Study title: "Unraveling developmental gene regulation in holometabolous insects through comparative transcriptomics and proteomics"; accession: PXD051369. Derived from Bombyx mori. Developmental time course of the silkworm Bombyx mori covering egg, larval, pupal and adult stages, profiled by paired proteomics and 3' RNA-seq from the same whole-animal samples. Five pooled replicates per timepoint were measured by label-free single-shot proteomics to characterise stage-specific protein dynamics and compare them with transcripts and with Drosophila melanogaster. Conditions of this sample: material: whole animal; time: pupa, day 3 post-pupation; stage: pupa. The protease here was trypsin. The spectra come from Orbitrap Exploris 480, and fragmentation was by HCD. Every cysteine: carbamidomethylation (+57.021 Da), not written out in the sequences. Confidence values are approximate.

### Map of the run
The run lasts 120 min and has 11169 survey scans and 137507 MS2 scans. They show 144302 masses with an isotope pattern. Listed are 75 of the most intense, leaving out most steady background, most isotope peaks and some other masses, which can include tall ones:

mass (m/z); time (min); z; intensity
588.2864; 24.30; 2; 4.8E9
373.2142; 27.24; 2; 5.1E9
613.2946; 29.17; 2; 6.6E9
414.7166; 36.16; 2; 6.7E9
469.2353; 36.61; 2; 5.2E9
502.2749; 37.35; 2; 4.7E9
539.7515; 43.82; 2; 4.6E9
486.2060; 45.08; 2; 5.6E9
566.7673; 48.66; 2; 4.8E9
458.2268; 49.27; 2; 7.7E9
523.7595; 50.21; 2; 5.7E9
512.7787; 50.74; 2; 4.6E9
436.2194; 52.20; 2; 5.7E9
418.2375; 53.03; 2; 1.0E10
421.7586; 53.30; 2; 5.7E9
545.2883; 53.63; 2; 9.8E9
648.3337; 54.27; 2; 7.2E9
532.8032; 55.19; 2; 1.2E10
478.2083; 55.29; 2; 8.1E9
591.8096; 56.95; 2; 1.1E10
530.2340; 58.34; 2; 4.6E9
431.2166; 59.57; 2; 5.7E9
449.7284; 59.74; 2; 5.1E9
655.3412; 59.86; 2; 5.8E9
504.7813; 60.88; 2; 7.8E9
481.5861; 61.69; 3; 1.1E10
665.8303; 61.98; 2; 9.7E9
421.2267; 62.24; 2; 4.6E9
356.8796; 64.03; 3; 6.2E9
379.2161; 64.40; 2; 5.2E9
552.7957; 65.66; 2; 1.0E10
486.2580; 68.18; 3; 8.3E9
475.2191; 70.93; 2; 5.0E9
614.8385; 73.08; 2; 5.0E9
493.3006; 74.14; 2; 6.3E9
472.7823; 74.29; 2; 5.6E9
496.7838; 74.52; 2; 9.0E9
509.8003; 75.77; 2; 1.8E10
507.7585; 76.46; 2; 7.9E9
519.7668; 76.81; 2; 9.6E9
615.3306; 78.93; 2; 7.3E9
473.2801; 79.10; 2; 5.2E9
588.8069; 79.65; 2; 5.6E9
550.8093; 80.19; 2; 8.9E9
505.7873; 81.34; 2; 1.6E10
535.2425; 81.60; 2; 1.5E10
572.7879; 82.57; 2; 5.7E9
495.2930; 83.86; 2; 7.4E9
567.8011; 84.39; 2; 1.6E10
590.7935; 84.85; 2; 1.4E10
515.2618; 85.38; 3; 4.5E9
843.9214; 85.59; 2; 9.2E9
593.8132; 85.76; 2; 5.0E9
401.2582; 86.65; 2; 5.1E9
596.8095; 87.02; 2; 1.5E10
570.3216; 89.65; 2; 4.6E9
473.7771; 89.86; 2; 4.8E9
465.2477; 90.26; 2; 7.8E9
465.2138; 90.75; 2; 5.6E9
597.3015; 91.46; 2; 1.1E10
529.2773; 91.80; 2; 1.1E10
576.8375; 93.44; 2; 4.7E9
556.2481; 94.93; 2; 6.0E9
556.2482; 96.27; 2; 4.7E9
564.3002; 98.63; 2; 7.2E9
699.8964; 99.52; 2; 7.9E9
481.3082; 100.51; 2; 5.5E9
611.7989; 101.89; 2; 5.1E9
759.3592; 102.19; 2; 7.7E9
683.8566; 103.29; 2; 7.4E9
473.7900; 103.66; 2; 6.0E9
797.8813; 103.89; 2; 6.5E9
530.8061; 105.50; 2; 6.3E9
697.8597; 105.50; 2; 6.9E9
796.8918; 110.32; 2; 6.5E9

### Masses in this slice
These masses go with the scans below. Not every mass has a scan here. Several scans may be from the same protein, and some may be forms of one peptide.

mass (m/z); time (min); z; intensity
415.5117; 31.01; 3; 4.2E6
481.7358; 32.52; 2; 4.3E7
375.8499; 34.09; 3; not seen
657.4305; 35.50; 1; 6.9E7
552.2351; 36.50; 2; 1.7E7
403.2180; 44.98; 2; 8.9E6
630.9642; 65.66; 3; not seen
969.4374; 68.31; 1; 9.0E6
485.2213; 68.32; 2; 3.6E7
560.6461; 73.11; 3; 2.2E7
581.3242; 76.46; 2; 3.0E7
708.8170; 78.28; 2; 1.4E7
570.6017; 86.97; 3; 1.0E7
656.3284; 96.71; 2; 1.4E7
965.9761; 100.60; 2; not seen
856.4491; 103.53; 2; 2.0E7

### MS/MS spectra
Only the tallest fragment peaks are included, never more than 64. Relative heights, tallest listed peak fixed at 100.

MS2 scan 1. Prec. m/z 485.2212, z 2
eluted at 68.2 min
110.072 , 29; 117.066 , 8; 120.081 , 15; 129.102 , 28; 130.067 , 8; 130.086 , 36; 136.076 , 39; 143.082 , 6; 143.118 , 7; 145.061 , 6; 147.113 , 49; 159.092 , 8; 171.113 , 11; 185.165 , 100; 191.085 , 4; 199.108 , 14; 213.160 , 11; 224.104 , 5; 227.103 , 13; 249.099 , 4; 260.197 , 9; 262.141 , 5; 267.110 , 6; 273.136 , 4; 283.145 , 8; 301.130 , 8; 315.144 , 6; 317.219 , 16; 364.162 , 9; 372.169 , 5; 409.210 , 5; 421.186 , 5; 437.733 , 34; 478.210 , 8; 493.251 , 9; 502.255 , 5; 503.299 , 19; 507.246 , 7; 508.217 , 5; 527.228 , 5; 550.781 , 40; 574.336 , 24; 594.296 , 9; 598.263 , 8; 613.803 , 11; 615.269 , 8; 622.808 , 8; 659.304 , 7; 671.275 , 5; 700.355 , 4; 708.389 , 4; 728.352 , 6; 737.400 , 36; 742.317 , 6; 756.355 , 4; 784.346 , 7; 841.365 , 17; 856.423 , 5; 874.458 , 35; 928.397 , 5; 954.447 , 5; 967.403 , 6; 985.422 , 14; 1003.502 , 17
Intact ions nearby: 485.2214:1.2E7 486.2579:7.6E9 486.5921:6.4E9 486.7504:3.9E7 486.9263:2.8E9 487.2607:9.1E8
Peptide candidates:
1. YFSYFDK	95%
Annotated peaks:
110.072 , 29 [?]; 117.066 , 8 [?]; 120.081 , 15 [imm. F]; 129.102 , 28 [y1-18]; 130.067 , 8 [?]; 130.086 , 36 [y1-17]; 136.076 , 39 [imm. Y]; 143.082 , 6 [?]; 143.118 , 7 [?]; 145.061 , 6 [?]; 147.113 , 49 [y1]; 159.092 , 8 [?]; 171.113 , 11 [?]; 185.165 , 100 [?]; 191.085 , 4 [?]; 199.108 , 14 [?]; 213.160 , 11 [?]; 224.104 , 5 [?]; 227.103 , 13 [?]; 249.099 , 4 [?]; 260.197 , 9 [?]; 262.141 , 5 [y2]; 267.110 , 6 [?]; 273.136 , 4 [?]; 283.145 , 8 [a2]; 301.130 , 8 [?]; 315.144 , 6 [?]; 317.219 , 16 [?]; 364.162 , 9 [?]; 372.169 , 5 [?]; 409.210 , 5 [y3]; 421.186 , 5 [?]; 437.733 , 34 [?]; 478.210 , 8 [?]; 493.251 , 9 [?]; 502.255 , 5 [?]; 503.299 , 19 [?]; 507.246 , 7 [?]; 508.217 , 5 [?]; 527.228 , 5 [?]; 550.781 , 40 [?]; 574.336 , 24 [?]; 594.296 , 9 [?]; 598.263 , 8 [?]; 613.803 , 11 [?]; 615.269 , 8 [?]; 622.808 , 8 [?]; 659.304 , 7 [y5]; 671.275 , 5 [?]; 700.355 , 4 [?]; 708.389 , 4 [?]; 728.352 , 6 [?]; 737.400 , 36 [?]; 742.317 , 6 [?]; 756.355 , 4 [?]; 784.346 , 7 [?]; 841.365 , 17 [?]; 856.423 , 5 [?]; 874.458 , 35 [?]; 928.397 , 5 [?]; 954.447 , 5 [?]; 967.403 , 6 [?]; 985.422 , 14 [?]; 1003.502 , 17 [?]

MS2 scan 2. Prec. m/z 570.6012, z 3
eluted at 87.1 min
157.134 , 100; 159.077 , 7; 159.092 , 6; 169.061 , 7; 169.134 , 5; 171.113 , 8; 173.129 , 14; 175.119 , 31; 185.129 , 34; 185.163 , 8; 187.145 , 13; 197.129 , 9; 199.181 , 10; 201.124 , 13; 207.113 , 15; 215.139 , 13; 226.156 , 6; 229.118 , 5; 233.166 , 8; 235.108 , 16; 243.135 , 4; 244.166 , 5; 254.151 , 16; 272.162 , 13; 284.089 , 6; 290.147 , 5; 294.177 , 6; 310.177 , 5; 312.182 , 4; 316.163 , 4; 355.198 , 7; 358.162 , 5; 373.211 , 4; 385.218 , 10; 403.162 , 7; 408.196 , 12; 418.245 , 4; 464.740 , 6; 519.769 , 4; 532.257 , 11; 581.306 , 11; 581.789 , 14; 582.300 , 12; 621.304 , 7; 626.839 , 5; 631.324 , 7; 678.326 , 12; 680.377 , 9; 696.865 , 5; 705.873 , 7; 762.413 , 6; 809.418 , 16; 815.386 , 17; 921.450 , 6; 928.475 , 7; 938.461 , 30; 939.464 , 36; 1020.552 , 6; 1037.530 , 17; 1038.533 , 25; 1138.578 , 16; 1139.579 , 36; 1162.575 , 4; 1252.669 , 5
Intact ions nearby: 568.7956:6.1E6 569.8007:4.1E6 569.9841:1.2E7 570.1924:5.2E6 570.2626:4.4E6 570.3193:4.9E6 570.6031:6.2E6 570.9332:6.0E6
Peptide candidates:
1. EGDFVSFIHNQMGTK	90%
Annotated peaks:
157.134 , 100 [?]; 159.077 , 7 [a2]; 159.092 , 6 [?]; 169.061 , 7 [b2-18]; 169.134 , 5 [?]; 171.113 , 8 [?]; 173.129 , 14 [?]; 175.119 , 31 [?]; 185.129 , 34 [?]; 185.163 , 8 [?]; 187.145 , 13 [?]; 197.129 , 9 [?]; 199.181 , 10 [?]; 201.124 , 13 [?]; 207.113 , 15 [?]; 215.139 , 13 [?]; 226.156 , 6 [?]; 229.118 , 5 [?]; 233.166 , 8 [?]; 235.108 , 16 [?]; 243.135 , 4 [?]; 244.166 , 5 [?]; 254.151 , 16 [?]; 272.162 , 13 [?]; 284.089 , 6 [b3-18]; 290.147 , 5 [?]; 294.177 , 6 [?]; 310.177 , 5 [?]; 312.182 , 4 [?]; 316.163 , 4 [?]; 355.198 , 7 [?]; 358.162 , 5 [?]; 373.211 , 4 [?]; 385.218 , 10 [?]; 403.162 , 7 [?]; 408.196 , 12 [y7^2]; 418.245 , 4 [?]; 464.740 , 6 [y8^2]; 519.769 , 4 [?]; 532.257 , 11 [?]; 581.306 , 11 [?]; 581.789 , 14 [y10^2]; 582.300 , 12 [?]; 621.304 , 7 [?]; 626.839 , 5 [?]; 631.324 , 7 [y11^2]; 678.326 , 12 [y6]; 680.377 , 9 [?]; 696.865 , 5 [?]; 705.873 , 7 [?]; 762.413 , 6 [?]; 809.418 , 16 [?]; 815.386 , 17 [y7]; 921.450 , 6 [?]; 928.475 , 7 [y8]; 938.461 , 30 [?]; 939.464 , 36 [?]; 1020.552 , 6 [?]; 1037.530 , 17 [?]; 1038.533 , 25 [?]; 1138.578 , 16 [?]; 1139.579 , 36 [?]; 1162.575 , 4 [y10]; 1252.669 , 5 [?]
Likely co-fragmented peptide: AILGTLTVEEVYKDR, charge 3, m/z 569.65; its peaks: y1 175.12, b2 185.13, y2 290.15, y3 418.25, y4 581.31, y5 680.38, y6 809.42, y7 938.46, y8 1037.53, y9 1138.58

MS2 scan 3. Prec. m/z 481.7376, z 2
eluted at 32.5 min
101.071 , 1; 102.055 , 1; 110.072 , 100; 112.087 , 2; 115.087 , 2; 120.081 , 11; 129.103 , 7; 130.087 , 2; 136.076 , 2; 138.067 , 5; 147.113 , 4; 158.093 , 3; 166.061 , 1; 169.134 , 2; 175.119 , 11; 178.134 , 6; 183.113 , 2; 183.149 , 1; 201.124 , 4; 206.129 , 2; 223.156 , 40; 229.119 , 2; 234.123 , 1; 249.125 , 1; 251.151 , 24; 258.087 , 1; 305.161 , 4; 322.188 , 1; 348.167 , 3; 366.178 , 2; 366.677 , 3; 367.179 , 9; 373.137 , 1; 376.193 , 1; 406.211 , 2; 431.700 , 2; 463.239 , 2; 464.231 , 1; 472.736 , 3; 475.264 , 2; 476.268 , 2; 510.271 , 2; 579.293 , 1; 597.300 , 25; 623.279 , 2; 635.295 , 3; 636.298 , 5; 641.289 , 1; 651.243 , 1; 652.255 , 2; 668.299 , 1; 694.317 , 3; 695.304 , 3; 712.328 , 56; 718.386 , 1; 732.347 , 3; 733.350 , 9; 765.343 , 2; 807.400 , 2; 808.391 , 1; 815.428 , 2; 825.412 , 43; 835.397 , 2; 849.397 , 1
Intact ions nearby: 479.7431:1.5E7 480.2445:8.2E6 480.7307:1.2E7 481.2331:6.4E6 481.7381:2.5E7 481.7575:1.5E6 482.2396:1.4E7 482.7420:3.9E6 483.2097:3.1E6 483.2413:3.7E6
Peptide candidates:
1. HLDSSTFR	99%
Annotated peaks:
101.071 , 1 [?]; 102.055 , 1 [?]; 110.072 , 100 [imm. H]; 112.087 , 2 [imm. R-17]; 115.087 , 2 [?]; 120.081 , 11 [imm. F]; 129.103 , 7 [?]; 130.087 , 2 [?]; 136.076 , 2 [?]; 138.067 , 5 [?]; 147.113 , 4 [?]; 158.093 , 3 [y1-17]; 166.061 , 1 [?]; 169.134 , 2 [?]; 175.119 , 11 [y1]; 178.134 , 6 [?]; 183.113 , 2 [?]; 183.149 , 1 [?]; 201.124 , 4 [LD-28 internal]; 206.129 , 2 [?]; 223.156 , 40 [a2]; 229.119 , 2 [LD internal]; 234.123 , 1 [?]; 249.125 , 1 [TF internal]; 251.151 , 24 [b2]; 258.087 , 1 [?]; 305.161 , 4 [y2-17]; 322.188 , 1 [y2]; 348.167 , 3 [b3-18]; 366.178 , 2 [b3]; 366.677 , 3 [?]; 367.179 , 9 [?]; 373.137 , 1 [?]; 376.193 , 1 [?]; 406.211 , 2 [y3-17]; 431.700 , 2 [?]; 463.239 , 2 [?]; 464.231 , 1 [?]; 472.736 , 3 [precursor-18^2]; 475.264 , 2 [?]; 476.268 , 2 [?]; 510.271 , 2 [y4]; 579.293 , 1 [y5-18]; 597.300 , 25 [y5]; 623.279 , 2 [b6-18]; 635.295 , 3 [?]; 636.298 , 5 [?]; 641.289 , 1 [b6]; 651.243 , 1 [?]; 652.255 , 2 [?]; 668.299 , 1 [?]; 694.317 , 3 [y6-18]; 695.304 , 3 [y6-17]; 712.328 , 56 [y6]; 718.386 , 1 [?]; 732.347 , 3 [?]; 733.350 , 9 [?]; 765.343 , 2 [?]; 807.400 , 2 [y7-18]; 808.391 , 1 [y7-17]; 815.428 , 2 [?]; 825.412 , 43 [y7]; 835.397 , 2 [?]; 849.397 , 1 [?]

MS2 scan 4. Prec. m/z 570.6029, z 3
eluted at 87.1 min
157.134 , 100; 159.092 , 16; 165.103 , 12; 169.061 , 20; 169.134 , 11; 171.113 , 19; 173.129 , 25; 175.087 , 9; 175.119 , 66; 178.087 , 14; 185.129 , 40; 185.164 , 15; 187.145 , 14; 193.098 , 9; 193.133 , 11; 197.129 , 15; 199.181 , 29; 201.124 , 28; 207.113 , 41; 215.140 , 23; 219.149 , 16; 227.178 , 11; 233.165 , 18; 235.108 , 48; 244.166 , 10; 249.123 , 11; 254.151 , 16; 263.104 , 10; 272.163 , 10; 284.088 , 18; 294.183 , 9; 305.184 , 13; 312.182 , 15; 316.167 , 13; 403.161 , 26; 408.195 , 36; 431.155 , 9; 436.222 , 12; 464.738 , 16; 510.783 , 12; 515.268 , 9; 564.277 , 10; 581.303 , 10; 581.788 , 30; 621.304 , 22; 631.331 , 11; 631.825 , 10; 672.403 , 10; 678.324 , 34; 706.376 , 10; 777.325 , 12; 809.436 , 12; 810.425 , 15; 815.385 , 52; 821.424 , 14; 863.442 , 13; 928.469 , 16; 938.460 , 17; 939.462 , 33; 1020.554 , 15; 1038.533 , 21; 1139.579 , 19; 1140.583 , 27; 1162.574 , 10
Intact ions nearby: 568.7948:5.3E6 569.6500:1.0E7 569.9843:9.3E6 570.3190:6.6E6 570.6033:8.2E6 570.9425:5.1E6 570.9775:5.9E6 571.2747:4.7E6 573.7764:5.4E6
The same precursor as scan 2 and at about the same time. Shared peaks include that scan's y6, y7, y7^2, y8, y8^2, y10 and y10^2.
Peptide candidates:
1. EGDFVSFIHNQMGTK	99%
Annotated peaks:
157.134 , 100 [?]; 159.092 , 16 [?]; 165.103 , 12 [?]; 169.061 , 20 [b2-18]; 169.134 , 11 [?]; 171.113 , 19 [?]; 173.129 , 25 [?]; 175.087 , 9 [?]; 175.119 , 66 [?]; 178.087 , 14 [?]; 185.129 , 40 [?]; 185.164 , 15 [?]; 187.145 , 14 [?]; 193.098 , 9 [?]; 193.133 , 11 [?]; 197.129 , 15 [?]; 199.181 , 29 [?]; 201.124 , 28 [?]; 207.113 , 41 [?]; 215.140 , 23 [?]; 219.149 , 16 [?]; 227.178 , 11 [?]; 233.165 , 18 [?]; 235.108 , 48 [?]; 244.166 , 10 [?]; 249.123 , 11 [?]; 254.151 , 16 [?]; 263.104 , 10 [?]; 272.163 , 10 [?]; 284.088 , 18 [b3-18]; 294.183 , 9 [?]; 305.184 , 13 [y3]; 312.182 , 15 [?]; 316.167 , 13 [?]; 403.161 , 26 [?]; 408.195 , 36 [y7^2]; 431.155 , 9 [b4-18]; 436.222 , 12 [y4]; 464.738 , 16 [y8^2]; 510.783 , 12 [?]; 515.268 , 9 [?]; 564.277 , 10 [y5]; 581.303 , 10 [?]; 581.788 , 30 [y10^2]; 621.304 , 22 [?]; 631.331 , 11 [?]; 631.825 , 10 [?]; 672.403 , 10 [?]; 678.324 , 34 [y6]; 706.376 , 10 [?]; 777.325 , 12 [?]; 809.436 , 12 [?]; 810.425 , 15 [?]; 815.385 , 52 [y7]; 821.424 , 14 [?]; 863.442 , 13 [?]; 928.469 , 16 [y8]; 938.460 , 17 [?]; 939.462 , 33 [?]; 1020.554 , 15 [?]; 1038.533 , 21 [?]; 1139.579 , 19 [?]; 1140.583 , 27 [?]; 1162.574 , 10 [y10]

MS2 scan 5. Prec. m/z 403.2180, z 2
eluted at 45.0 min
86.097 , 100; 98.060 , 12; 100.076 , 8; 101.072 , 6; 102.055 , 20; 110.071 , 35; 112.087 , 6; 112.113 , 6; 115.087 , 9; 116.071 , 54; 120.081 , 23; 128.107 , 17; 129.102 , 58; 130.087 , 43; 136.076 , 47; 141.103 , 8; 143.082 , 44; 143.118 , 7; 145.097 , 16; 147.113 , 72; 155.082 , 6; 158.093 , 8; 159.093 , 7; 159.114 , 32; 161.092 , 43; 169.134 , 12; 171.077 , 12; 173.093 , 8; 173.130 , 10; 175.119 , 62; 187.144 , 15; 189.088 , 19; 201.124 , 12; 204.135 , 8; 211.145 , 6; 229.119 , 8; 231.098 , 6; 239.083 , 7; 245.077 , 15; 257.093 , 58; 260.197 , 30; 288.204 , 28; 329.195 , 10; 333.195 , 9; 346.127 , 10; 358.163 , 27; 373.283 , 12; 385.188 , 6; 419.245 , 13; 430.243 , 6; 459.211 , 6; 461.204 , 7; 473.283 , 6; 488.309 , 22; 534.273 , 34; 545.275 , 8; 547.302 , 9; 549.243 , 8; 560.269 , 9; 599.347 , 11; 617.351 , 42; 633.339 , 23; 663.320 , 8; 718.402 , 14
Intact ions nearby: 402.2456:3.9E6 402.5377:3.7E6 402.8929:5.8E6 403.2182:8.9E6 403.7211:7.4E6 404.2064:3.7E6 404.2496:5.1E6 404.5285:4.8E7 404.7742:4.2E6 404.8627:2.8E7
Peptide candidates:
1. STEDLLK	98%
Annotated peaks:
86.097 , 100 [imm. L/I]; 98.060 , 12 [?]; 100.076 , 8 [?]; 101.072 , 6 [?]; 102.055 , 20 [imm. E]; 110.071 , 35 [?]; 112.087 , 6 [?]; 112.113 , 6 [?]; 115.087 , 9 [?]; 116.071 , 54 [?]; 120.081 , 23 [?]; 128.107 , 17 [?]; 129.102 , 58 [y1-18]; 130.087 , 43 [y1-17]; 136.076 , 47 [?]; 141.103 , 8 [?]; 143.082 , 44 [?]; 143.118 , 7 [?]; 145.097 , 16 [?]; 147.113 , 72 [y1]; 155.082 , 6 [?]; 158.093 , 8 [?]; 159.093 , 7 [?]; 159.114 , 32 [?]; 161.092 , 43 [a2]; 169.134 , 12 [?]; 171.077 , 12 [b2-18]; 173.093 , 8 [?]; 173.130 , 10 [?]; 175.119 , 62 [?]; 187.144 , 15 [?]; 189.088 , 19 [b2]; 201.124 , 12 [?]; 204.135 , 8 [?]; 211.145 , 6 [?]; 229.119 , 8 [?]; 231.098 , 6 [?]; 239.083 , 7 [?]; 245.077 , 15 [?]; 257.093 , 58 [?]; 260.197 , 30 [y2]; 288.204 , 28 [?]; 329.195 , 10 [?]; 333.195 , 9 [?]; 346.127 , 10 [TED internal]; 358.163 , 27 [EDL internal]; 373.283 , 12 [y3]; 385.188 , 6 [?]; 419.245 , 13 [?]; 430.243 , 6 [?]; 459.211 , 6 [TEDL internal]; 461.204 , 7 [?]; 473.283 , 6 [?]; 488.309 , 22 [y4]; 534.273 , 34 [?]; 545.275 , 8 [?]; 547.302 , 9 [?]; 549.243 , 8 [?]; 560.269 , 9 [?]; 599.347 , 11 [y5-18]; 617.351 , 42 [y5]; 633.339 , 23 [?]; 663.320 , 8 [?]; 718.402 , 14 [y6]

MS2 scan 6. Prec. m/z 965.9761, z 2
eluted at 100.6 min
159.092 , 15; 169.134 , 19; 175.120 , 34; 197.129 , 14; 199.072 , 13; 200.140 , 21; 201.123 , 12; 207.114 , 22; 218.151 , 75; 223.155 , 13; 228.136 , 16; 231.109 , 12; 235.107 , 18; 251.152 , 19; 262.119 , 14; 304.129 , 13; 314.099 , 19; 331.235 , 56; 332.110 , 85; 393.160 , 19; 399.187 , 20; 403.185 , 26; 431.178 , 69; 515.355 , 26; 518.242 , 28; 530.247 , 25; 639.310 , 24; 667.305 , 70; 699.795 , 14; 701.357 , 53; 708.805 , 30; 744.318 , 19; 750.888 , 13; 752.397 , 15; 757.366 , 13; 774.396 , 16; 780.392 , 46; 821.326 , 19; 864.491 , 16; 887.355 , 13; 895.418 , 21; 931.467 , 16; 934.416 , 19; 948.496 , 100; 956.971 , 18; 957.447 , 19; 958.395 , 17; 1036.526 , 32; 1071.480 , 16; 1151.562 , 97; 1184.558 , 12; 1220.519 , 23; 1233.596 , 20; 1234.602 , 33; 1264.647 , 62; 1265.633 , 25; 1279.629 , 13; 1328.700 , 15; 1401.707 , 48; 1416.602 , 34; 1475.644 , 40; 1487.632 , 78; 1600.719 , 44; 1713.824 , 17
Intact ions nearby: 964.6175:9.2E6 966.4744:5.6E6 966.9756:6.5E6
Peptide candidates:
1. DTDVVHLN(deam)GDSFDAILAK	99%
Annotated peaks:
159.092 , 15 [?]; 169.134 , 19 [?]; 175.120 , 34 [?]; 197.129 , 14 [?]; 199.072 , 13 [b2-18]; 200.140 , 21 [y2-18]; 201.123 , 12 [y2-17]; 207.114 , 22 [SF-28 internal]; 218.151 , 75 [y2]; 223.155 , 13 [HL-28 internal]; 228.136 , 16 [?]; 231.109 , 12 [?]; 235.107 , 18 [SF internal]; 251.152 , 19 [HL internal]; 262.119 , 14 [?]; 304.129 , 13 [?]; 314.099 , 19 [b3-18]; 331.235 , 56 [y3]; 332.110 , 85 [b3]; 393.160 , 19 [?]; 399.187 , 20 [?]; 403.185 , 26 [a4]; 431.178 , 69 [b4]; 515.355 , 26 [y5]; 518.242 , 28 [?]; 530.247 , 25 [b5]; 639.310 , 24 [a6]; 667.305 , 70 [b6]; 699.795 , 14 [b13-18^2]; 701.357 , 53 [y13^2]; 708.805 , 30 [b13^2]; 744.318 , 19 [b14^2]; 750.888 , 13 [y14^2]; 752.397 , 15 [a7]; 757.366 , 13 [?]; 774.396 , 16 [?]; 780.392 , 46 [b7]; 821.326 , 19 [?]; 864.491 , 16 [y8]; 887.355 , 13 [?]; 895.418 , 21 [b8]; 931.467 , 16 [?]; 934.416 , 19 [?]; 948.496 , 100 [?]; 956.971 , 18 [precursor-18^2]; 957.447 , 19 [?]; 958.395 , 17 [?]; 1036.526 , 32 [y10]; 1071.480 , 16 [?]; 1151.562 , 97 [y11]; 1184.558 , 12 [?]; 1220.519 , 23 [?]; 1233.596 , 20 [?]; 1234.602 , 33 [?]; 1264.647 , 62 [y12]; 1265.633 , 25 [?]; 1279.629 , 13 [?]; 1328.700 , 15 [?]; 1401.707 , 48 [y13]; 1416.602 , 34 [b13]; 1475.644 , 40 [?]; 1487.632 , 78 [b14]; 1600.719 , 44 [b15]; 1713.824 , 17 [?]

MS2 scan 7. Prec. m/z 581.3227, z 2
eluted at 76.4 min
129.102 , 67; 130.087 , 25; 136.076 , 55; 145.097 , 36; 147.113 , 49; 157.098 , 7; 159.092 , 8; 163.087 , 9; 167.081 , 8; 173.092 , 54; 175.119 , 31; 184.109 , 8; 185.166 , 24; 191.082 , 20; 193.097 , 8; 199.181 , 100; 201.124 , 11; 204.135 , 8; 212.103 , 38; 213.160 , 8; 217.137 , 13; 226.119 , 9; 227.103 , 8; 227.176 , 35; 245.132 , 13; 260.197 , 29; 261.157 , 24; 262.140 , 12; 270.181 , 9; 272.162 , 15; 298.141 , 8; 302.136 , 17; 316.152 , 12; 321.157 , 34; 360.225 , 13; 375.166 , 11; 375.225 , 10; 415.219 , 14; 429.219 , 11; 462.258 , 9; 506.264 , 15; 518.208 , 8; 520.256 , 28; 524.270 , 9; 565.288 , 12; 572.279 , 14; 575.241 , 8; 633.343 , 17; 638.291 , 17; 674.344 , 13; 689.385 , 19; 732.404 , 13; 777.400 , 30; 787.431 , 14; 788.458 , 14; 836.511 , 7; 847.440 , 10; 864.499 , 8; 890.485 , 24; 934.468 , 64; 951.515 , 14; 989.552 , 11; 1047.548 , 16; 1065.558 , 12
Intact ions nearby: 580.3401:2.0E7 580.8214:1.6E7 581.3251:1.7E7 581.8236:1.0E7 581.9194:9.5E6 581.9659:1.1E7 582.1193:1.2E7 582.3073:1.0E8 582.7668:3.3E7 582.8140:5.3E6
Peptide candidates:
1. TAVLSDISDIK	99%
Annotated peaks:
129.102 , 67 [y1-18]; 130.087 , 25 [y1-17]; 136.076 , 55 [?]; 145.097 , 36 [a2]; 147.113 , 49 [y1]; 157.098 , 7 [?]; 159.092 , 8 [?]; 163.087 , 9 [?]; 167.081 , 8 [?]; 173.092 , 54 [b2]; 175.119 , 31 [?]; 184.109 , 8 [?]; 185.166 , 24 [?]; 191.082 , 20 [?]; 193.097 , 8 [?]; 199.181 , 100 [?]; 201.124 , 11 [?]; 204.135 , 8 [?]; 212.103 , 38 [?]; 213.160 , 8 [?]; 217.137 , 13 [?]; 226.119 , 9 [?]; 227.103 , 8 [?]; 227.176 , 35 [?]; 245.132 , 13 [?]; 260.197 , 29 [y2]; 261.157 , 24 [?]; 262.140 , 12 [?]; 270.181 , 9 [?]; 272.162 , 15 [b3]; 298.141 , 8 [LSD-18 internal]; 302.136 , 17 [?]; 316.152 , 12 [LSD internal]; 321.157 , 34 [?]; 360.225 , 13 [?]; 375.166 , 11 [?]; 375.225 , 10 [y3]; 415.219 , 14 [VLSD internal]; 429.219 , 11 [?]; 462.258 , 9 [y4]; 506.264 , 15 [?]; 518.208 , 8 [?]; 520.256 , 28 [?]; 524.270 , 9 [?]; 565.288 , 12 [?]; 572.279 , 14 [?]; 575.241 , 8 [?]; 633.343 , 17 [?]; 638.291 , 17 [?]; 674.344 , 13 [?]; 689.385 , 19 [?]; 732.404 , 13 [?]; 777.400 , 30 [y7]; 787.431 , 14 [?]; 788.458 , 14 [?]; 836.511 , 7 [?]; 847.440 , 10 [?]; 864.499 , 8 [?]; 890.485 , 24 [y8]; 934.468 , 64 [?]; 951.515 , 14 [?]; 989.552 , 11 [y9]; 1047.548 , 16 [?]; 1065.558 , 12 [?]

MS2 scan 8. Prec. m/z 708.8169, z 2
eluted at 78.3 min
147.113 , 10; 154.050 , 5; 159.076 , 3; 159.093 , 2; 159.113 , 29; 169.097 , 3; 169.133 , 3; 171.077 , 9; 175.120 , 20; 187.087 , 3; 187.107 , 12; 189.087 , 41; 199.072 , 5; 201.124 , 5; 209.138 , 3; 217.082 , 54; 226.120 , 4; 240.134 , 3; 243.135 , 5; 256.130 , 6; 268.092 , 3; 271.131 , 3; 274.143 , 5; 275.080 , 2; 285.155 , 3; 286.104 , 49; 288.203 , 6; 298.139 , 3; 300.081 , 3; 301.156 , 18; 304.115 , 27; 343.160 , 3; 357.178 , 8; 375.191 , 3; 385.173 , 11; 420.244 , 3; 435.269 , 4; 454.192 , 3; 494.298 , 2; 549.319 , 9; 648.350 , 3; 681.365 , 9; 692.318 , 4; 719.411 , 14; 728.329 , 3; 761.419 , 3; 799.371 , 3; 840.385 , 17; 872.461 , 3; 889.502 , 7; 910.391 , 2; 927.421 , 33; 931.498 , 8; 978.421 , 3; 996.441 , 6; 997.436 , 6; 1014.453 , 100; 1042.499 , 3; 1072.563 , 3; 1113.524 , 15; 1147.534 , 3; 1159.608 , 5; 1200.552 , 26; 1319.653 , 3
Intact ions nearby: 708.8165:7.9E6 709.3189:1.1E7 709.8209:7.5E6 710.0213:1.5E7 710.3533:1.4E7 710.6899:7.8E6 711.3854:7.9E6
Peptide candidates:
1. SESVSSMCNFLR	99%
Annotated peaks:
147.113 , 10 [?]; 154.050 , 5 [?]; 159.076 , 3 [?]; 159.093 , 2 [?]; 159.113 , 29 [SV-28 internal]; 169.097 , 3 [SV-18 internal]; 169.133 , 3 [?]; 171.077 , 9 [?]; 175.120 , 20 [y1]; 187.087 , 3 [?]; 187.107 , 12 [SV internal]; 189.087 , 41 [a2]; 199.072 , 5 [b2-18]; 201.124 , 5 [?]; 209.138 , 3 [?]; 217.082 , 54 [b2]; 226.120 , 4 [?]; 240.134 , 3 [?]; 243.135 , 5 [?]; 256.130 , 6 [SVS-18 internal]; 268.092 , 3 [?]; 271.131 , 3 [?]; 274.143 , 5 [SVS internal]; 275.080 , 2 [CN internal]; 285.155 , 3 [?]; 286.104 , 49 [b3-18]; 288.203 , 6 [y2]; 298.139 , 3 [?]; 300.081 , 3 [?]; 301.156 , 18 [?]; 304.115 , 27 [b3]; 343.160 , 3 [?]; 357.178 , 8 [?]; 375.191 , 3 [?]; 385.173 , 11 [b4-18]; 420.244 , 3 [?]; 435.269 , 4 [y3]; 454.192 , 3 [?]; 494.298 , 2 [?]; 549.319 , 9 [y4]; 648.350 , 3 [?]; 681.365 , 9 [?]; 692.318 , 4 [y5-17]; 719.411 , 14 [?]; 728.329 , 3 [?]; 761.419 , 3 [?]; 799.371 , 3 [?]; 840.385 , 17 [y6]; 872.461 , 3 [?]; 889.502 , 7 [?]; 910.391 , 2 [y7-17]; 927.421 , 33 [y7]; 931.498 , 8 [?]; 978.421 , 3 [?]; 996.441 , 6 [y8-18]; 997.436 , 6 [y8-18 iso1]; 1014.453 , 100 [y8]; 1042.499 , 3 [?]; 1072.563 , 3 [?]; 1113.524 , 15 [y9]; 1147.534 , 3 [?]; 1159.608 , 5 [?]; 1200.552 , 26 [y10]; 1319.653 , 3 [?]

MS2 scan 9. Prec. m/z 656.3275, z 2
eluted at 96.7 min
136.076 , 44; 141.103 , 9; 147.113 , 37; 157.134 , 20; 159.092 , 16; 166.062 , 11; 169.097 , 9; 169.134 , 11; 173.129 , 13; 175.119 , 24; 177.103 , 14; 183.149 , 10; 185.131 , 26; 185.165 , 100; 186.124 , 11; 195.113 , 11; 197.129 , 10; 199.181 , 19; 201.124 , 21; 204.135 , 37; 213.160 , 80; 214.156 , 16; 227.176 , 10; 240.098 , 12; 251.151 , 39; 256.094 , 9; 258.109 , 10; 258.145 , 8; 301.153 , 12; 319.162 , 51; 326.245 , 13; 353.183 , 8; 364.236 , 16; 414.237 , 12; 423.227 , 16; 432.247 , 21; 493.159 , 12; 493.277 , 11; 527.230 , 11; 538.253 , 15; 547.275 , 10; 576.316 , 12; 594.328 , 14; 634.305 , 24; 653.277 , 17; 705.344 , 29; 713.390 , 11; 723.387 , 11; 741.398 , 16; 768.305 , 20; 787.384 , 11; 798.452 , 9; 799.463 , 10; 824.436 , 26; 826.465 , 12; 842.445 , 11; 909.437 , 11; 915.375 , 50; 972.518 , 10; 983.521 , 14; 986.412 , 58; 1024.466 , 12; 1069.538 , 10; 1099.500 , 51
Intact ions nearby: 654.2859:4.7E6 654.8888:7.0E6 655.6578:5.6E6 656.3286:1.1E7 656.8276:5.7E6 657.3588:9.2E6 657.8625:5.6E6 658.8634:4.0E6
Peptide candidates:
1. VLLAFDDDFEK	99%
Annotated peaks:
136.076 , 44 [?]; 141.103 , 9 [?]; 147.113 , 37 [y1]; 157.134 , 20 [?]; 159.092 , 16 [?]; 166.062 , 11 [?]; 169.097 , 9 [?]; 169.134 , 11 [?]; 173.129 , 13 [?]; 175.119 , 24 [?]; 177.103 , 14 [?]; 183.149 , 10 [?]; 185.131 , 26 [?]; 185.165 , 100 [a2]; 186.124 , 11 [?]; 195.113 , 11 [?]; 197.129 , 10 [?]; 199.181 , 19 [?]; 201.124 , 21 [?]; 204.135 , 37 [?]; 213.160 , 80 [b2]; 214.156 , 16 [?]; 227.176 , 10 [?]; 240.098 , 12 [?]; 251.151 , 39 [?]; 256.094 , 9 [?]; 258.109 , 10 [?]; 258.145 , 8 [y2-18]; 301.153 , 12 [?]; 319.162 , 51 [?]; 326.245 , 13 [b3]; 353.183 , 8 [?]; 364.236 , 16 [?]; 414.237 , 12 [?]; 423.227 , 16 [y3]; 432.247 , 21 [?]; 493.159 , 12 [FDDD internal]; 493.277 , 11 [?]; 527.230 , 11 [?]; 538.253 , 15 [y4]; 547.275 , 10 [?]; 576.316 , 12 [?]; 594.328 , 14 [?]; 634.305 , 24 [?]; 653.277 , 17 [y5]; 705.344 , 29 [?]; 713.390 , 11 [?]; 723.387 , 11 [?]; 741.398 , 16 [?]; 768.305 , 20 [y6]; 787.384 , 11 [?]; 798.452 , 9 [?]; 799.463 , 10 [?]; 824.436 , 26 [?]; 826.465 , 12 [?]; 842.445 , 11 [?]; 909.437 , 11 [?]; 915.375 , 50 [y7]; 972.518 , 10 [?]; 983.521 , 14 [?]; 986.412 , 58 [y8]; 1024.466 , 12 [?]; 1069.538 , 10 [?]; 1099.500 , 51 [y9]

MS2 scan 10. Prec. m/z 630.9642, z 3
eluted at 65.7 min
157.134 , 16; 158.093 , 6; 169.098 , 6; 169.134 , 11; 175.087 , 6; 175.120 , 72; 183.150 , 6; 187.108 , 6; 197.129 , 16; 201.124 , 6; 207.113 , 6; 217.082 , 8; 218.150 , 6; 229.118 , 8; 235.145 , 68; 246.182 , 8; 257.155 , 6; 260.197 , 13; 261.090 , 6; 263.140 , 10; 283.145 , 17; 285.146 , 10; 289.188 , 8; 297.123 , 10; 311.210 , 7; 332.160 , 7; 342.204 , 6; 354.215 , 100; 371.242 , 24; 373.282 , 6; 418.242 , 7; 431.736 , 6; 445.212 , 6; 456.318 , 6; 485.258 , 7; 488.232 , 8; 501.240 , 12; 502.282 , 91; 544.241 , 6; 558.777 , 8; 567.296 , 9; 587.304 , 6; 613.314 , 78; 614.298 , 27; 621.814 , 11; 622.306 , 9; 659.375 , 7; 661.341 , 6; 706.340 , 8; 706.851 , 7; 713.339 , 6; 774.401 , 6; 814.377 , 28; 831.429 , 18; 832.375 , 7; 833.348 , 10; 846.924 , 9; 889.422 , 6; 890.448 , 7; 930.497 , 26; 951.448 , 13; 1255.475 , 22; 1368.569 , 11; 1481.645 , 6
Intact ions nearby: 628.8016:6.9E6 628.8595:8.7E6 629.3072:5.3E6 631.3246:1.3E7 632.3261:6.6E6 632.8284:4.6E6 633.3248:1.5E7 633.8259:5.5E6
Peptide candidates:
1. YVTDYDGDRSTEDLLK isolated at M+1	75%
Annotated peaks:
157.134 , 16 [?]; 158.093 , 6 [?]; 169.098 , 6 [?]; 169.134 , 11 [?]; 175.087 , 6 [?]; 175.120 , 72 [?]; 183.150 , 6 [?]; 187.108 , 6 [?]; 197.129 , 16 [?]; 201.124 , 6 [?]; 207.113 , 6 [?]; 217.082 , 8 [?]; 218.150 , 6 [?]; 229.118 , 8 [?]; 235.145 , 68 [a2]; 246.182 , 8 [?]; 257.155 , 6 [?]; 260.197 , 13 [y2]; 261.090 , 6 [?]; 263.140 , 10 [b2]; 283.145 , 17 [?]; 285.146 , 10 [?]; 289.188 , 8 [?]; 297.123 , 10 [?]; 311.210 , 7 [?]; 332.160 , 7 [?]; 342.204 , 6 [?]; 354.215 , 100 [?]; 371.242 , 24 [?]; 373.282 , 6 [y3]; 418.242 , 7 [?]; 431.736 , 6 [?]; 445.212 , 6 [?]; 456.318 , 6 [?]; 485.258 , 7 [?]; 488.232 , 8 [?]; 501.240 , 12 [?]; 502.282 , 91 [?]; 544.241 , 6 [?]; 558.777 , 8 [y10-17^2]; 567.296 , 9 [y10^2]; 587.304 , 6 [?]; 613.314 , 78 [?]; 614.298 , 27 [?]; 621.814 , 11 [?]; 622.306 , 9 [?]; 659.375 , 7 [?]; 661.341 , 6 [?]; 706.340 , 8 [y12^2]; 706.851 , 7 [?]; 713.339 , 6 [?]; 774.401 , 6 [?]; 814.377 , 28 [y14^2]; 831.429 , 18 [?]; 832.375 , 7 [?]; 833.348 , 10 [?]; 846.924 , 9 [?]; 889.422 , 6 [?]; 890.448 , 7 [?]; 930.497 , 26 [?]; 951.448 , 13 [?]; 1255.475 , 22 [?]; 1368.569 , 11 [?]; 1481.645 , 6 [?]

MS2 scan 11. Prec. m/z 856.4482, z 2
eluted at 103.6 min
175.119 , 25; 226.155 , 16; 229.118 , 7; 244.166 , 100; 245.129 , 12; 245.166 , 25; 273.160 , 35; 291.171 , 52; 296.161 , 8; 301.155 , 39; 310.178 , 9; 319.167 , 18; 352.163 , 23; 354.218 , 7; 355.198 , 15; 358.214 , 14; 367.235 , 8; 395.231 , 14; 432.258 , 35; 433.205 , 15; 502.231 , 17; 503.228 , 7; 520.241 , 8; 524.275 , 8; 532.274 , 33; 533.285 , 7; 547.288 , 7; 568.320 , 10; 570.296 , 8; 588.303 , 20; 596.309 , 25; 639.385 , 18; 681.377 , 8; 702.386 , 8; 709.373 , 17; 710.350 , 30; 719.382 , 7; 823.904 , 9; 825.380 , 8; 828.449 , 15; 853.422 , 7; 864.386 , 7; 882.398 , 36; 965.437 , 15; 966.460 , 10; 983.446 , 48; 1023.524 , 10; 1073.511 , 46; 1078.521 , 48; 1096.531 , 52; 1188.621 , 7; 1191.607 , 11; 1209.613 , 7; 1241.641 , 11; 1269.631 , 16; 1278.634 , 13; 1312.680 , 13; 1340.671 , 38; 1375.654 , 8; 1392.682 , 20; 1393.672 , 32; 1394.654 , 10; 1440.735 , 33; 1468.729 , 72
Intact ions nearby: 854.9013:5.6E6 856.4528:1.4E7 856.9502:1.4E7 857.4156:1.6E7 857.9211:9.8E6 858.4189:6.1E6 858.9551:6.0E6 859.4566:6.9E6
Peptide candidates:
1. (pyro)-QAIVEFMRDPVAQPK	99%
Annotated peaks:
175.119 , 25 [?]; 226.155 , 16 [y2-18]; 229.118 , 7 [?]; 244.166 , 100 [y2]; 245.129 , 12 [?]; 245.166 , 25 [?]; 273.160 , 35 [?]; 291.171 , 52 [?]; 296.161 , 8 [b3]; 301.155 , 39 [?]; 310.178 , 9 [?]; 319.167 , 18 [?]; 352.163 , 23 [?]; 354.218 , 7 [y3-18]; 355.198 , 15 [y3-17]; 358.214 , 14 [?]; 367.235 , 8 [a4]; 395.231 , 14 [b4]; 432.258 , 35 [?]; 433.205 , 15 [?]; 502.231 , 17 [?]; 503.228 , 7 [?]; 520.241 , 8 [?]; 524.275 , 8 [b5]; 532.274 , 33 [?]; 533.285 , 7 [?]; 547.288 , 7 [?]; 568.320 , 10 [?]; 570.296 , 8 [?]; 588.303 , 20 [?]; 596.309 , 25 [?]; 639.385 , 18 [y6]; 681.377 , 8 [?]; 702.386 , 8 [?]; 709.373 , 17 [?]; 710.350 , 30 [?]; 719.382 , 7 [?]; 823.904 , 9 [?]; 825.380 , 8 [?]; 828.449 , 15 [?]; 853.422 , 7 [?]; 864.386 , 7 [?]; 882.398 , 36 [?]; 965.437 , 15 [?]; 966.460 , 10 [?]; 983.446 , 48 [?]; 1023.524 , 10 [?]; 1073.511 , 46 [b9]; 1078.521 , 48 [?]; 1096.531 , 52 [?]; 1188.621 , 7 [y10]; 1191.607 , 11 [?]; 1209.613 , 7 [?]; 1241.641 , 11 [a11]; 1269.631 , 16 [b11]; 1278.634 , 13 [?]; 1312.680 , 13 [a12]; 1340.671 , 38 [b12]; 1375.654 , 8 [?]; 1392.682 , 20 [?]; 1393.672 , 32 [?]; 1394.654 , 10 [?]; 1440.735 , 33 [a13]; 1468.729 , 72 [b13]

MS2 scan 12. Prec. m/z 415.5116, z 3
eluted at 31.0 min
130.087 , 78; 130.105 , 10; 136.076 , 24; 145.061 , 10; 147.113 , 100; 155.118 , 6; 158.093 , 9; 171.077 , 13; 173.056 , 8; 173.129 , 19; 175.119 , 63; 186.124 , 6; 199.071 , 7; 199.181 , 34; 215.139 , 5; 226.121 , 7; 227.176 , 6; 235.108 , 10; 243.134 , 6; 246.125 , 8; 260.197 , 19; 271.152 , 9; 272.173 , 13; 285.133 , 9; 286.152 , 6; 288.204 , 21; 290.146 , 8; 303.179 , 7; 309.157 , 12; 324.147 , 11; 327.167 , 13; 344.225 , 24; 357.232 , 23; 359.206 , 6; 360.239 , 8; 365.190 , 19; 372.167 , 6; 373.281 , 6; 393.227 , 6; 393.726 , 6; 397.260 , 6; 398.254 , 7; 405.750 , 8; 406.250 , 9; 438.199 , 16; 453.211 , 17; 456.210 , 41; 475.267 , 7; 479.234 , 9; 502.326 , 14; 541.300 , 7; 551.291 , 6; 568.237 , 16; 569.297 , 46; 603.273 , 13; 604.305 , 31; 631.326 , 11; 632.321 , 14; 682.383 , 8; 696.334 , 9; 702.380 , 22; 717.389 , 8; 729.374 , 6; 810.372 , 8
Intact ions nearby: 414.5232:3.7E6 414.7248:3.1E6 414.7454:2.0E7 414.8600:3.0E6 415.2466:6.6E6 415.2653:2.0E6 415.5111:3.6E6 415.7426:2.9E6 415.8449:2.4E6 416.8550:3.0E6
Peptide candidates:
1. DGDFNKDYDR	99%
Annotated peaks:
130.087 , 78 [?]; 130.105 , 10 [?]; 136.076 , 24 [imm. Y]; 145.061 , 10 [a2]; 147.113 , 100 [?]; 155.118 , 6 [?]; 158.093 , 9 [y1-17]; 171.077 , 13 [?]; 173.056 , 8 [b2]; 173.129 , 19 [?]; 175.119 , 63 [y1]; 186.124 , 6 [?]; 199.071 , 7 [?]; 199.181 , 34 [?]; 215.139 , 5 [?]; 226.121 , 7 [?]; 227.176 , 6 [?]; 235.108 , 10 [?]; 243.134 , 6 [?]; 246.125 , 8 [?]; 260.197 , 19 [?]; 271.152 , 9 [?]; 272.173 , 13 [?]; 285.133 , 9 [?]; 286.152 , 6 [?]; 288.204 , 21 [?]; 290.146 , 8 [y2]; 303.179 , 7 [?]; 309.157 , 12 [?]; 324.147 , 11 [?]; 327.167 , 13 [?]; 344.225 , 24 [?]; 357.232 , 23 [?]; 359.206 , 6 [?]; 360.239 , 8 [?]; 365.190 , 19 [?]; 372.167 , 6 [?]; 373.281 , 6 [?]; 393.227 , 6 [?]; 393.726 , 6 [?]; 397.260 , 6 [?]; 398.254 , 7 [?]; 405.750 , 8 [?]; 406.250 , 9 [?]; 438.199 , 16 [?]; 453.211 , 17 [y3]; 456.210 , 41 [?]; 475.267 , 7 [?]; 479.234 , 9 [?]; 502.326 , 14 [?]; 541.300 , 7 [?]; 551.291 , 6 [?]; 568.237 , 16 [y4]; 569.297 , 46 [?]; 603.273 , 13 [?]; 604.305 , 31 [?]; 631.326 , 11 [?]; 632.321 , 14 [?]; 682.383 , 8 [?]; 696.334 , 9 [y5]; 702.380 , 22 [?]; 717.389 , 8 [?]; 729.374 , 6 [?]; 810.372 , 8 [y6]

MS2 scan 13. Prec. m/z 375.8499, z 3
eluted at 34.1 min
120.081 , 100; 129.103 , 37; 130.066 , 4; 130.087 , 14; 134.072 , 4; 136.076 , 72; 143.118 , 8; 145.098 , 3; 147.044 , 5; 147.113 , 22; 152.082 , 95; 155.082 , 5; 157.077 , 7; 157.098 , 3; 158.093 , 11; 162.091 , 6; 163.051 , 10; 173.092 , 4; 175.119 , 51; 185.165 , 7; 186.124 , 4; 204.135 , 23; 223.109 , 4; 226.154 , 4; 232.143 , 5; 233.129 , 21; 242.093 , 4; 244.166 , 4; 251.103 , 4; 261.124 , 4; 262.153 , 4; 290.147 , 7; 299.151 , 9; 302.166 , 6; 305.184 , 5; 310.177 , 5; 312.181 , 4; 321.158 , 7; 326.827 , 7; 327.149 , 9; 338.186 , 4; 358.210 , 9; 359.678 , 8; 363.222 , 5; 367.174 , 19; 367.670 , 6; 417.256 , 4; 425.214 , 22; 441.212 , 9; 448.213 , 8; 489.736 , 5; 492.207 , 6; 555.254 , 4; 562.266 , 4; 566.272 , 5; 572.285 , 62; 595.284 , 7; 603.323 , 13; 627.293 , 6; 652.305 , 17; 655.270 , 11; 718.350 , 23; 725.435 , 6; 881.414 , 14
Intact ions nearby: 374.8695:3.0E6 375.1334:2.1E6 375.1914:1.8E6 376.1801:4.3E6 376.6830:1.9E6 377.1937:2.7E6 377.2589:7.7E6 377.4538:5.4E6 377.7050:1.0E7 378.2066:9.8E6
Peptide candidates:
1. FPYN(deam)GENKR	99%
Annotated peaks:
120.081 , 100 [imm. F]; 129.103 , 37 [?]; 130.066 , 4 [?]; 130.087 , 14 [?]; 134.072 , 4 [?]; 136.076 , 72 [imm. Y]; 143.118 , 8 [?]; 145.098 , 3 [?]; 147.044 , 5 [?]; 147.113 , 22 [?]; 152.082 , 95 [?]; 155.082 , 5 [?]; 157.077 , 7 [?]; 157.098 , 3 [?]; 158.093 , 11 [y1-17]; 162.091 , 6 [?]; 163.051 , 10 [?]; 173.092 , 4 [?]; 175.119 , 51 [y1]; 185.165 , 7 [?]; 186.124 , 4 [?]; 204.135 , 23 [?]; 223.109 , 4 [?]; 226.154 , 4 [?]; 232.143 , 5 [?]; 233.129 , 21 [?]; 242.093 , 4 [?]; 244.166 , 4 [?]; 251.103 , 4 [?]; 261.124 , 4 [?]; 262.153 , 4 [?]; 290.147 , 7 [?]; 299.151 , 9 [?]; 302.166 , 6 [y5^2]; 305.184 , 5 [?]; 310.177 , 5 [?]; 312.181 , 4 [?]; 321.158 , 7 [?]; 326.827 , 7 [y8^3]; 327.149 , 9 [?]; 338.186 , 4 [?]; 358.210 , 9 [?]; 359.678 , 8 [y6^2]; 363.222 , 5 [?]; 367.174 , 19 [?]; 367.670 , 6 [?]; 417.256 , 4 [y3]; 425.214 , 22 [?]; 441.212 , 9 [y7^2]; 448.213 , 8 [?]; 489.736 , 5 [y8^2]; 492.207 , 6 [?]; 555.254 , 4 [?]; 562.266 , 4 [?]; 566.272 , 5 [?]; 572.285 , 62 [?]; 595.284 , 7 [?]; 603.323 , 13 [y5]; 627.293 , 6 [?]; 652.305 , 17 [?]; 655.270 , 11 [?]; 718.350 , 23 [y6]; 725.435 , 6 [?]; 881.414 , 14 [y7]

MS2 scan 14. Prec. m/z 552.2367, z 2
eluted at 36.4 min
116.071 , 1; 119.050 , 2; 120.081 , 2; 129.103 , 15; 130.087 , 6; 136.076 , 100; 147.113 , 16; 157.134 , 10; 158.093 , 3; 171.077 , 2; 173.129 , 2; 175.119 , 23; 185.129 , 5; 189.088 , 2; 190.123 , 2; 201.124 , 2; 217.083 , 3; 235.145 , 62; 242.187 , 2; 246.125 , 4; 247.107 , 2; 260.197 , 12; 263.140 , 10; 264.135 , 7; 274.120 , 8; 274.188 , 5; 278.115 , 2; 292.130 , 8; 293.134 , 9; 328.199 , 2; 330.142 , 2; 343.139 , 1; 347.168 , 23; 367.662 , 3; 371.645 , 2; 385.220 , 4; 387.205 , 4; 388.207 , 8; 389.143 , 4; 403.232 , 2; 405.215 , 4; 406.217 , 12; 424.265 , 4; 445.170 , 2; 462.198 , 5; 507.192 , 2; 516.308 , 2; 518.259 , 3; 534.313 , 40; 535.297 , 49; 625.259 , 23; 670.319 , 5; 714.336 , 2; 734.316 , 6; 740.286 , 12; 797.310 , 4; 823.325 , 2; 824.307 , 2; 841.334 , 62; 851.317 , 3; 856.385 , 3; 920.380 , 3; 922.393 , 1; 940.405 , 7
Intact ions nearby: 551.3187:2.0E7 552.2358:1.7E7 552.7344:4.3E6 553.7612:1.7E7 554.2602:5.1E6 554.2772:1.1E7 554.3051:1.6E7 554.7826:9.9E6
Peptide candidates:
1. YVTDYDGDR	99%
Annotated peaks:
116.071 , 1 [?]; 119.050 , 2 [?]; 120.081 , 2 [?]; 129.103 , 15 [?]; 130.087 , 6 [?]; 136.076 , 100 [imm. Y]; 147.113 , 16 [?]; 157.134 , 10 [?]; 158.093 , 3 [y1-17]; 171.077 , 2 [?]; 173.129 , 2 [VT-28 internal]; 175.119 , 23 [y1]; 185.129 , 5 [?]; 189.088 , 2 [TD-28 internal]; 190.123 , 2 [?]; 201.124 , 2 [VT internal]; 217.083 , 3 [TD internal]; 235.145 , 62 [a2]; 242.187 , 2 [?]; 246.125 , 4 [?]; 247.107 , 2 [?]; 260.197 , 12 [?]; 263.140 , 10 [b2]; 264.135 , 7 [?]; 274.120 , 8 [?]; 274.188 , 5 [?]; 278.115 , 2 [?]; 292.130 , 8 [?]; 293.134 , 9 [?]; 328.199 , 2 [?]; 330.142 , 2 [y3-17]; 343.139 , 1 [?]; 347.168 , 23 [y3]; 367.662 , 3 [?]; 371.645 , 2 [?]; 385.220 , 4 [?]; 387.205 , 4 [?]; 388.207 , 8 [?]; 389.143 , 4 [?]; 403.232 , 2 [?]; 405.215 , 4 [?]; 406.217 , 12 [?]; 424.265 , 4 [?]; 445.170 , 2 [y4-17]; 462.198 , 5 [y4]; 507.192 , 2 [?]; 516.308 , 2 [?]; 518.259 , 3 [?]; 534.313 , 40 [?]; 535.297 , 49 [?]; 625.259 , 23 [y5]; 670.319 , 5 [?]; 714.336 , 2 [?]; 734.316 , 6 [?]; 740.286 , 12 [y6]; 797.310 , 4 [?]; 823.325 , 2 [y7-18]; 824.307 , 2 [y7-17]; 841.334 , 62 [y7]; 851.317 , 3 [?]; 856.385 , 3 [?]; 920.380 , 3 [?]; 922.393 , 1 [y8-18]; 940.405 , 7 [y8]

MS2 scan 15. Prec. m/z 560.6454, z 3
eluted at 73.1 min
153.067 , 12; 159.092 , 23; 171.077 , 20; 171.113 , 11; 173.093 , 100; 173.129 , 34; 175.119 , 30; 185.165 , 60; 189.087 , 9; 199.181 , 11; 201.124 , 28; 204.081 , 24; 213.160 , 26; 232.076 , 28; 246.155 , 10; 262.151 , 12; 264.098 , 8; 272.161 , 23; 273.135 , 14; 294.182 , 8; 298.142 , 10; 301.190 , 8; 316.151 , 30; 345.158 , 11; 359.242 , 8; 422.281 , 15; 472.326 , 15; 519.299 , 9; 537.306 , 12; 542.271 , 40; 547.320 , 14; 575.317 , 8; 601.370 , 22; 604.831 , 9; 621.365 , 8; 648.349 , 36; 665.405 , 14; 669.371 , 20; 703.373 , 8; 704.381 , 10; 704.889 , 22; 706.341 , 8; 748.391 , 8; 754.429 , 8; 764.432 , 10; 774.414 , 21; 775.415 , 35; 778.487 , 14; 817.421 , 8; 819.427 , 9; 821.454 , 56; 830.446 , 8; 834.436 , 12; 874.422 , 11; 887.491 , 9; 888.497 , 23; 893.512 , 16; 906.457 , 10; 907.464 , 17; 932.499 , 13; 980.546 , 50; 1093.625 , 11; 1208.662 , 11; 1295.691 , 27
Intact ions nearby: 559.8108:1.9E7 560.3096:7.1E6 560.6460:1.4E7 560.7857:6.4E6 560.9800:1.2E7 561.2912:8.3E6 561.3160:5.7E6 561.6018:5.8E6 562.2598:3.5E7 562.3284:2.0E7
Compared with scan 7, the neutral mass is about 518.28 Da heavier. The peaks in common include that scan's b2 and b3. Shifted by that mass: scan 7's y1 to 665.41 (y5 here), y2 to 778.49 (y6 here), y3 to 893.51 (y7 here), y4 to 980.55 (y8 here), y7 to 1295.69 (y11 here).
Peptide candidates:
1. TAVLSDISDIKDFKK	99%
Annotated peaks:
153.067 , 12 [?]; 159.092 , 23 [?]; 171.077 , 20 [?]; 171.113 , 11 [?]; 173.093 , 100 [b2]; 173.129 , 34 [?]; 175.119 , 30 [?]; 185.165 , 60 [?]; 189.087 , 9 [?]; 199.181 , 11 [?]; 201.124 , 28 [?]; 204.081 , 24 [?]; 213.160 , 26 [?]; 232.076 , 28 [?]; 246.155 , 10 [?]; 262.151 , 12 [?]; 264.098 , 8 [?]; 272.161 , 23 [b3]; 273.135 , 14 [?]; 294.182 , 8 [?]; 298.142 , 10 [LSD-18 internal]; 301.190 , 8 [?]; 316.151 , 30 [LSD internal]; 345.158 , 11 [?]; 359.242 , 8 [?]; 422.281 , 15 [y3]; 472.326 , 15 [?]; 519.299 , 9 [y4-18]; 537.306 , 12 [y4]; 542.271 , 40 [?]; 547.320 , 14 [y9^2]; 575.317 , 8 [?]; 601.370 , 22 [?]; 604.831 , 9 [y10^2]; 621.365 , 8 [?]; 648.349 , 36 [y11^2]; 665.405 , 14 [y5]; 669.371 , 20 [?]; 703.373 , 8 [b13^2]; 704.381 , 10 [?]; 704.889 , 22 [y12^2]; 706.341 , 8 [?]; 748.391 , 8 [?]; 754.429 , 8 [y13^2]; 764.432 , 10 [?]; 774.414 , 21 [?]; 775.415 , 35 [?]; 778.487 , 14 [y6]; 817.421 , 8 [?]; 819.427 , 9 [?]; 821.454 , 56 [?]; 830.446 , 8 [?]; 834.436 , 12 [?]; 874.422 , 11 [?]; 887.491 , 9 [?]; 888.497 , 23 [?]; 893.512 , 16 [y7]; 906.457 , 10 [?]; 907.464 , 17 [?]; 932.499 , 13 [?]; 980.546 , 50 [y8]; 1093.625 , 11 [y9]; 1208.662 , 11 [y10]; 1295.691 , 27 [y11]

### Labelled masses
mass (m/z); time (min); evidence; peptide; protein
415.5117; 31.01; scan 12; DGDFNKDYDR; Thioredoxin domain-containing protein (A0A8R2DM14)
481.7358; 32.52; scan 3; HLDSSTFR; Thioredoxin domain-containing protein (A0A8R2DM14)
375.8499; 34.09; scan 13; FPYN(deam)GENKR; Thioredoxin domain-containing protein (A0A8R2DM14)
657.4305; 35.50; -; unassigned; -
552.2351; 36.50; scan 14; YVTDYDGDR; Thioredoxin domain-containing protein (A0A8R2DM14)
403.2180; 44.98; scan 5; STEDLLK; Thioredoxin domain-containing protein (A0A8R2DM14)
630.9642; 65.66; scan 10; YVTDYDGDRSTEDLLK isolated at M+1 (uncertain); Thioredoxin domain-containing protein (A0A8R2DM14), if the peptide is right
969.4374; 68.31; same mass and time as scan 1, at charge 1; YFSYFDK; Thioredoxin domain-containing protein (A0A8R2DM14)
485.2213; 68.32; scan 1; YFSYFDK; Thioredoxin domain-containing protein (A0A8R2DM14)
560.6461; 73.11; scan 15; TAVLSDISDIKDFKK; Thioredoxin domain-containing protein (A0A8R2DM14)
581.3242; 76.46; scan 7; TAVLSDISDIK; Thioredoxin domain-containing protein (A0A8R2DM14)
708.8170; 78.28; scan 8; SESVSSMCNFLR; Thioredoxin domain-containing protein (A0A8R2DM14)
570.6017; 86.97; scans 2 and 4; EGDFVSFIHNQMGTK; Thioredoxin domain-containing protein (A0A8R2DM14)
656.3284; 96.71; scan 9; VLLAFDDDFEK; Thioredoxin domain-containing protein (A0A8R2DM14)
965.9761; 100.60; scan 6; DTDVVHLN(deam)GDSFDAILAK; Thioredoxin domain-containing protein (A0A8R2DM14)
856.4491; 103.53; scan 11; (pyro)-QAIVEFMRDPVAQPK; Thioredoxin domain-containing protein (A0A8R2DM14)

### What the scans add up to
- Scans 1, 2, 3, 4, 5, 6, 7, 8, 9, 11, 12, 13, 14 and 15: 13 peptides of Thioredoxin domain-containing protein (A0A8R2DM14). These scans cover residues 29-43, 114-135, 242-265, 279-296, 408-415, 483-489, 500-514, 533-543 and 617-632 of its 664 residues. Scan 10 may belong here too.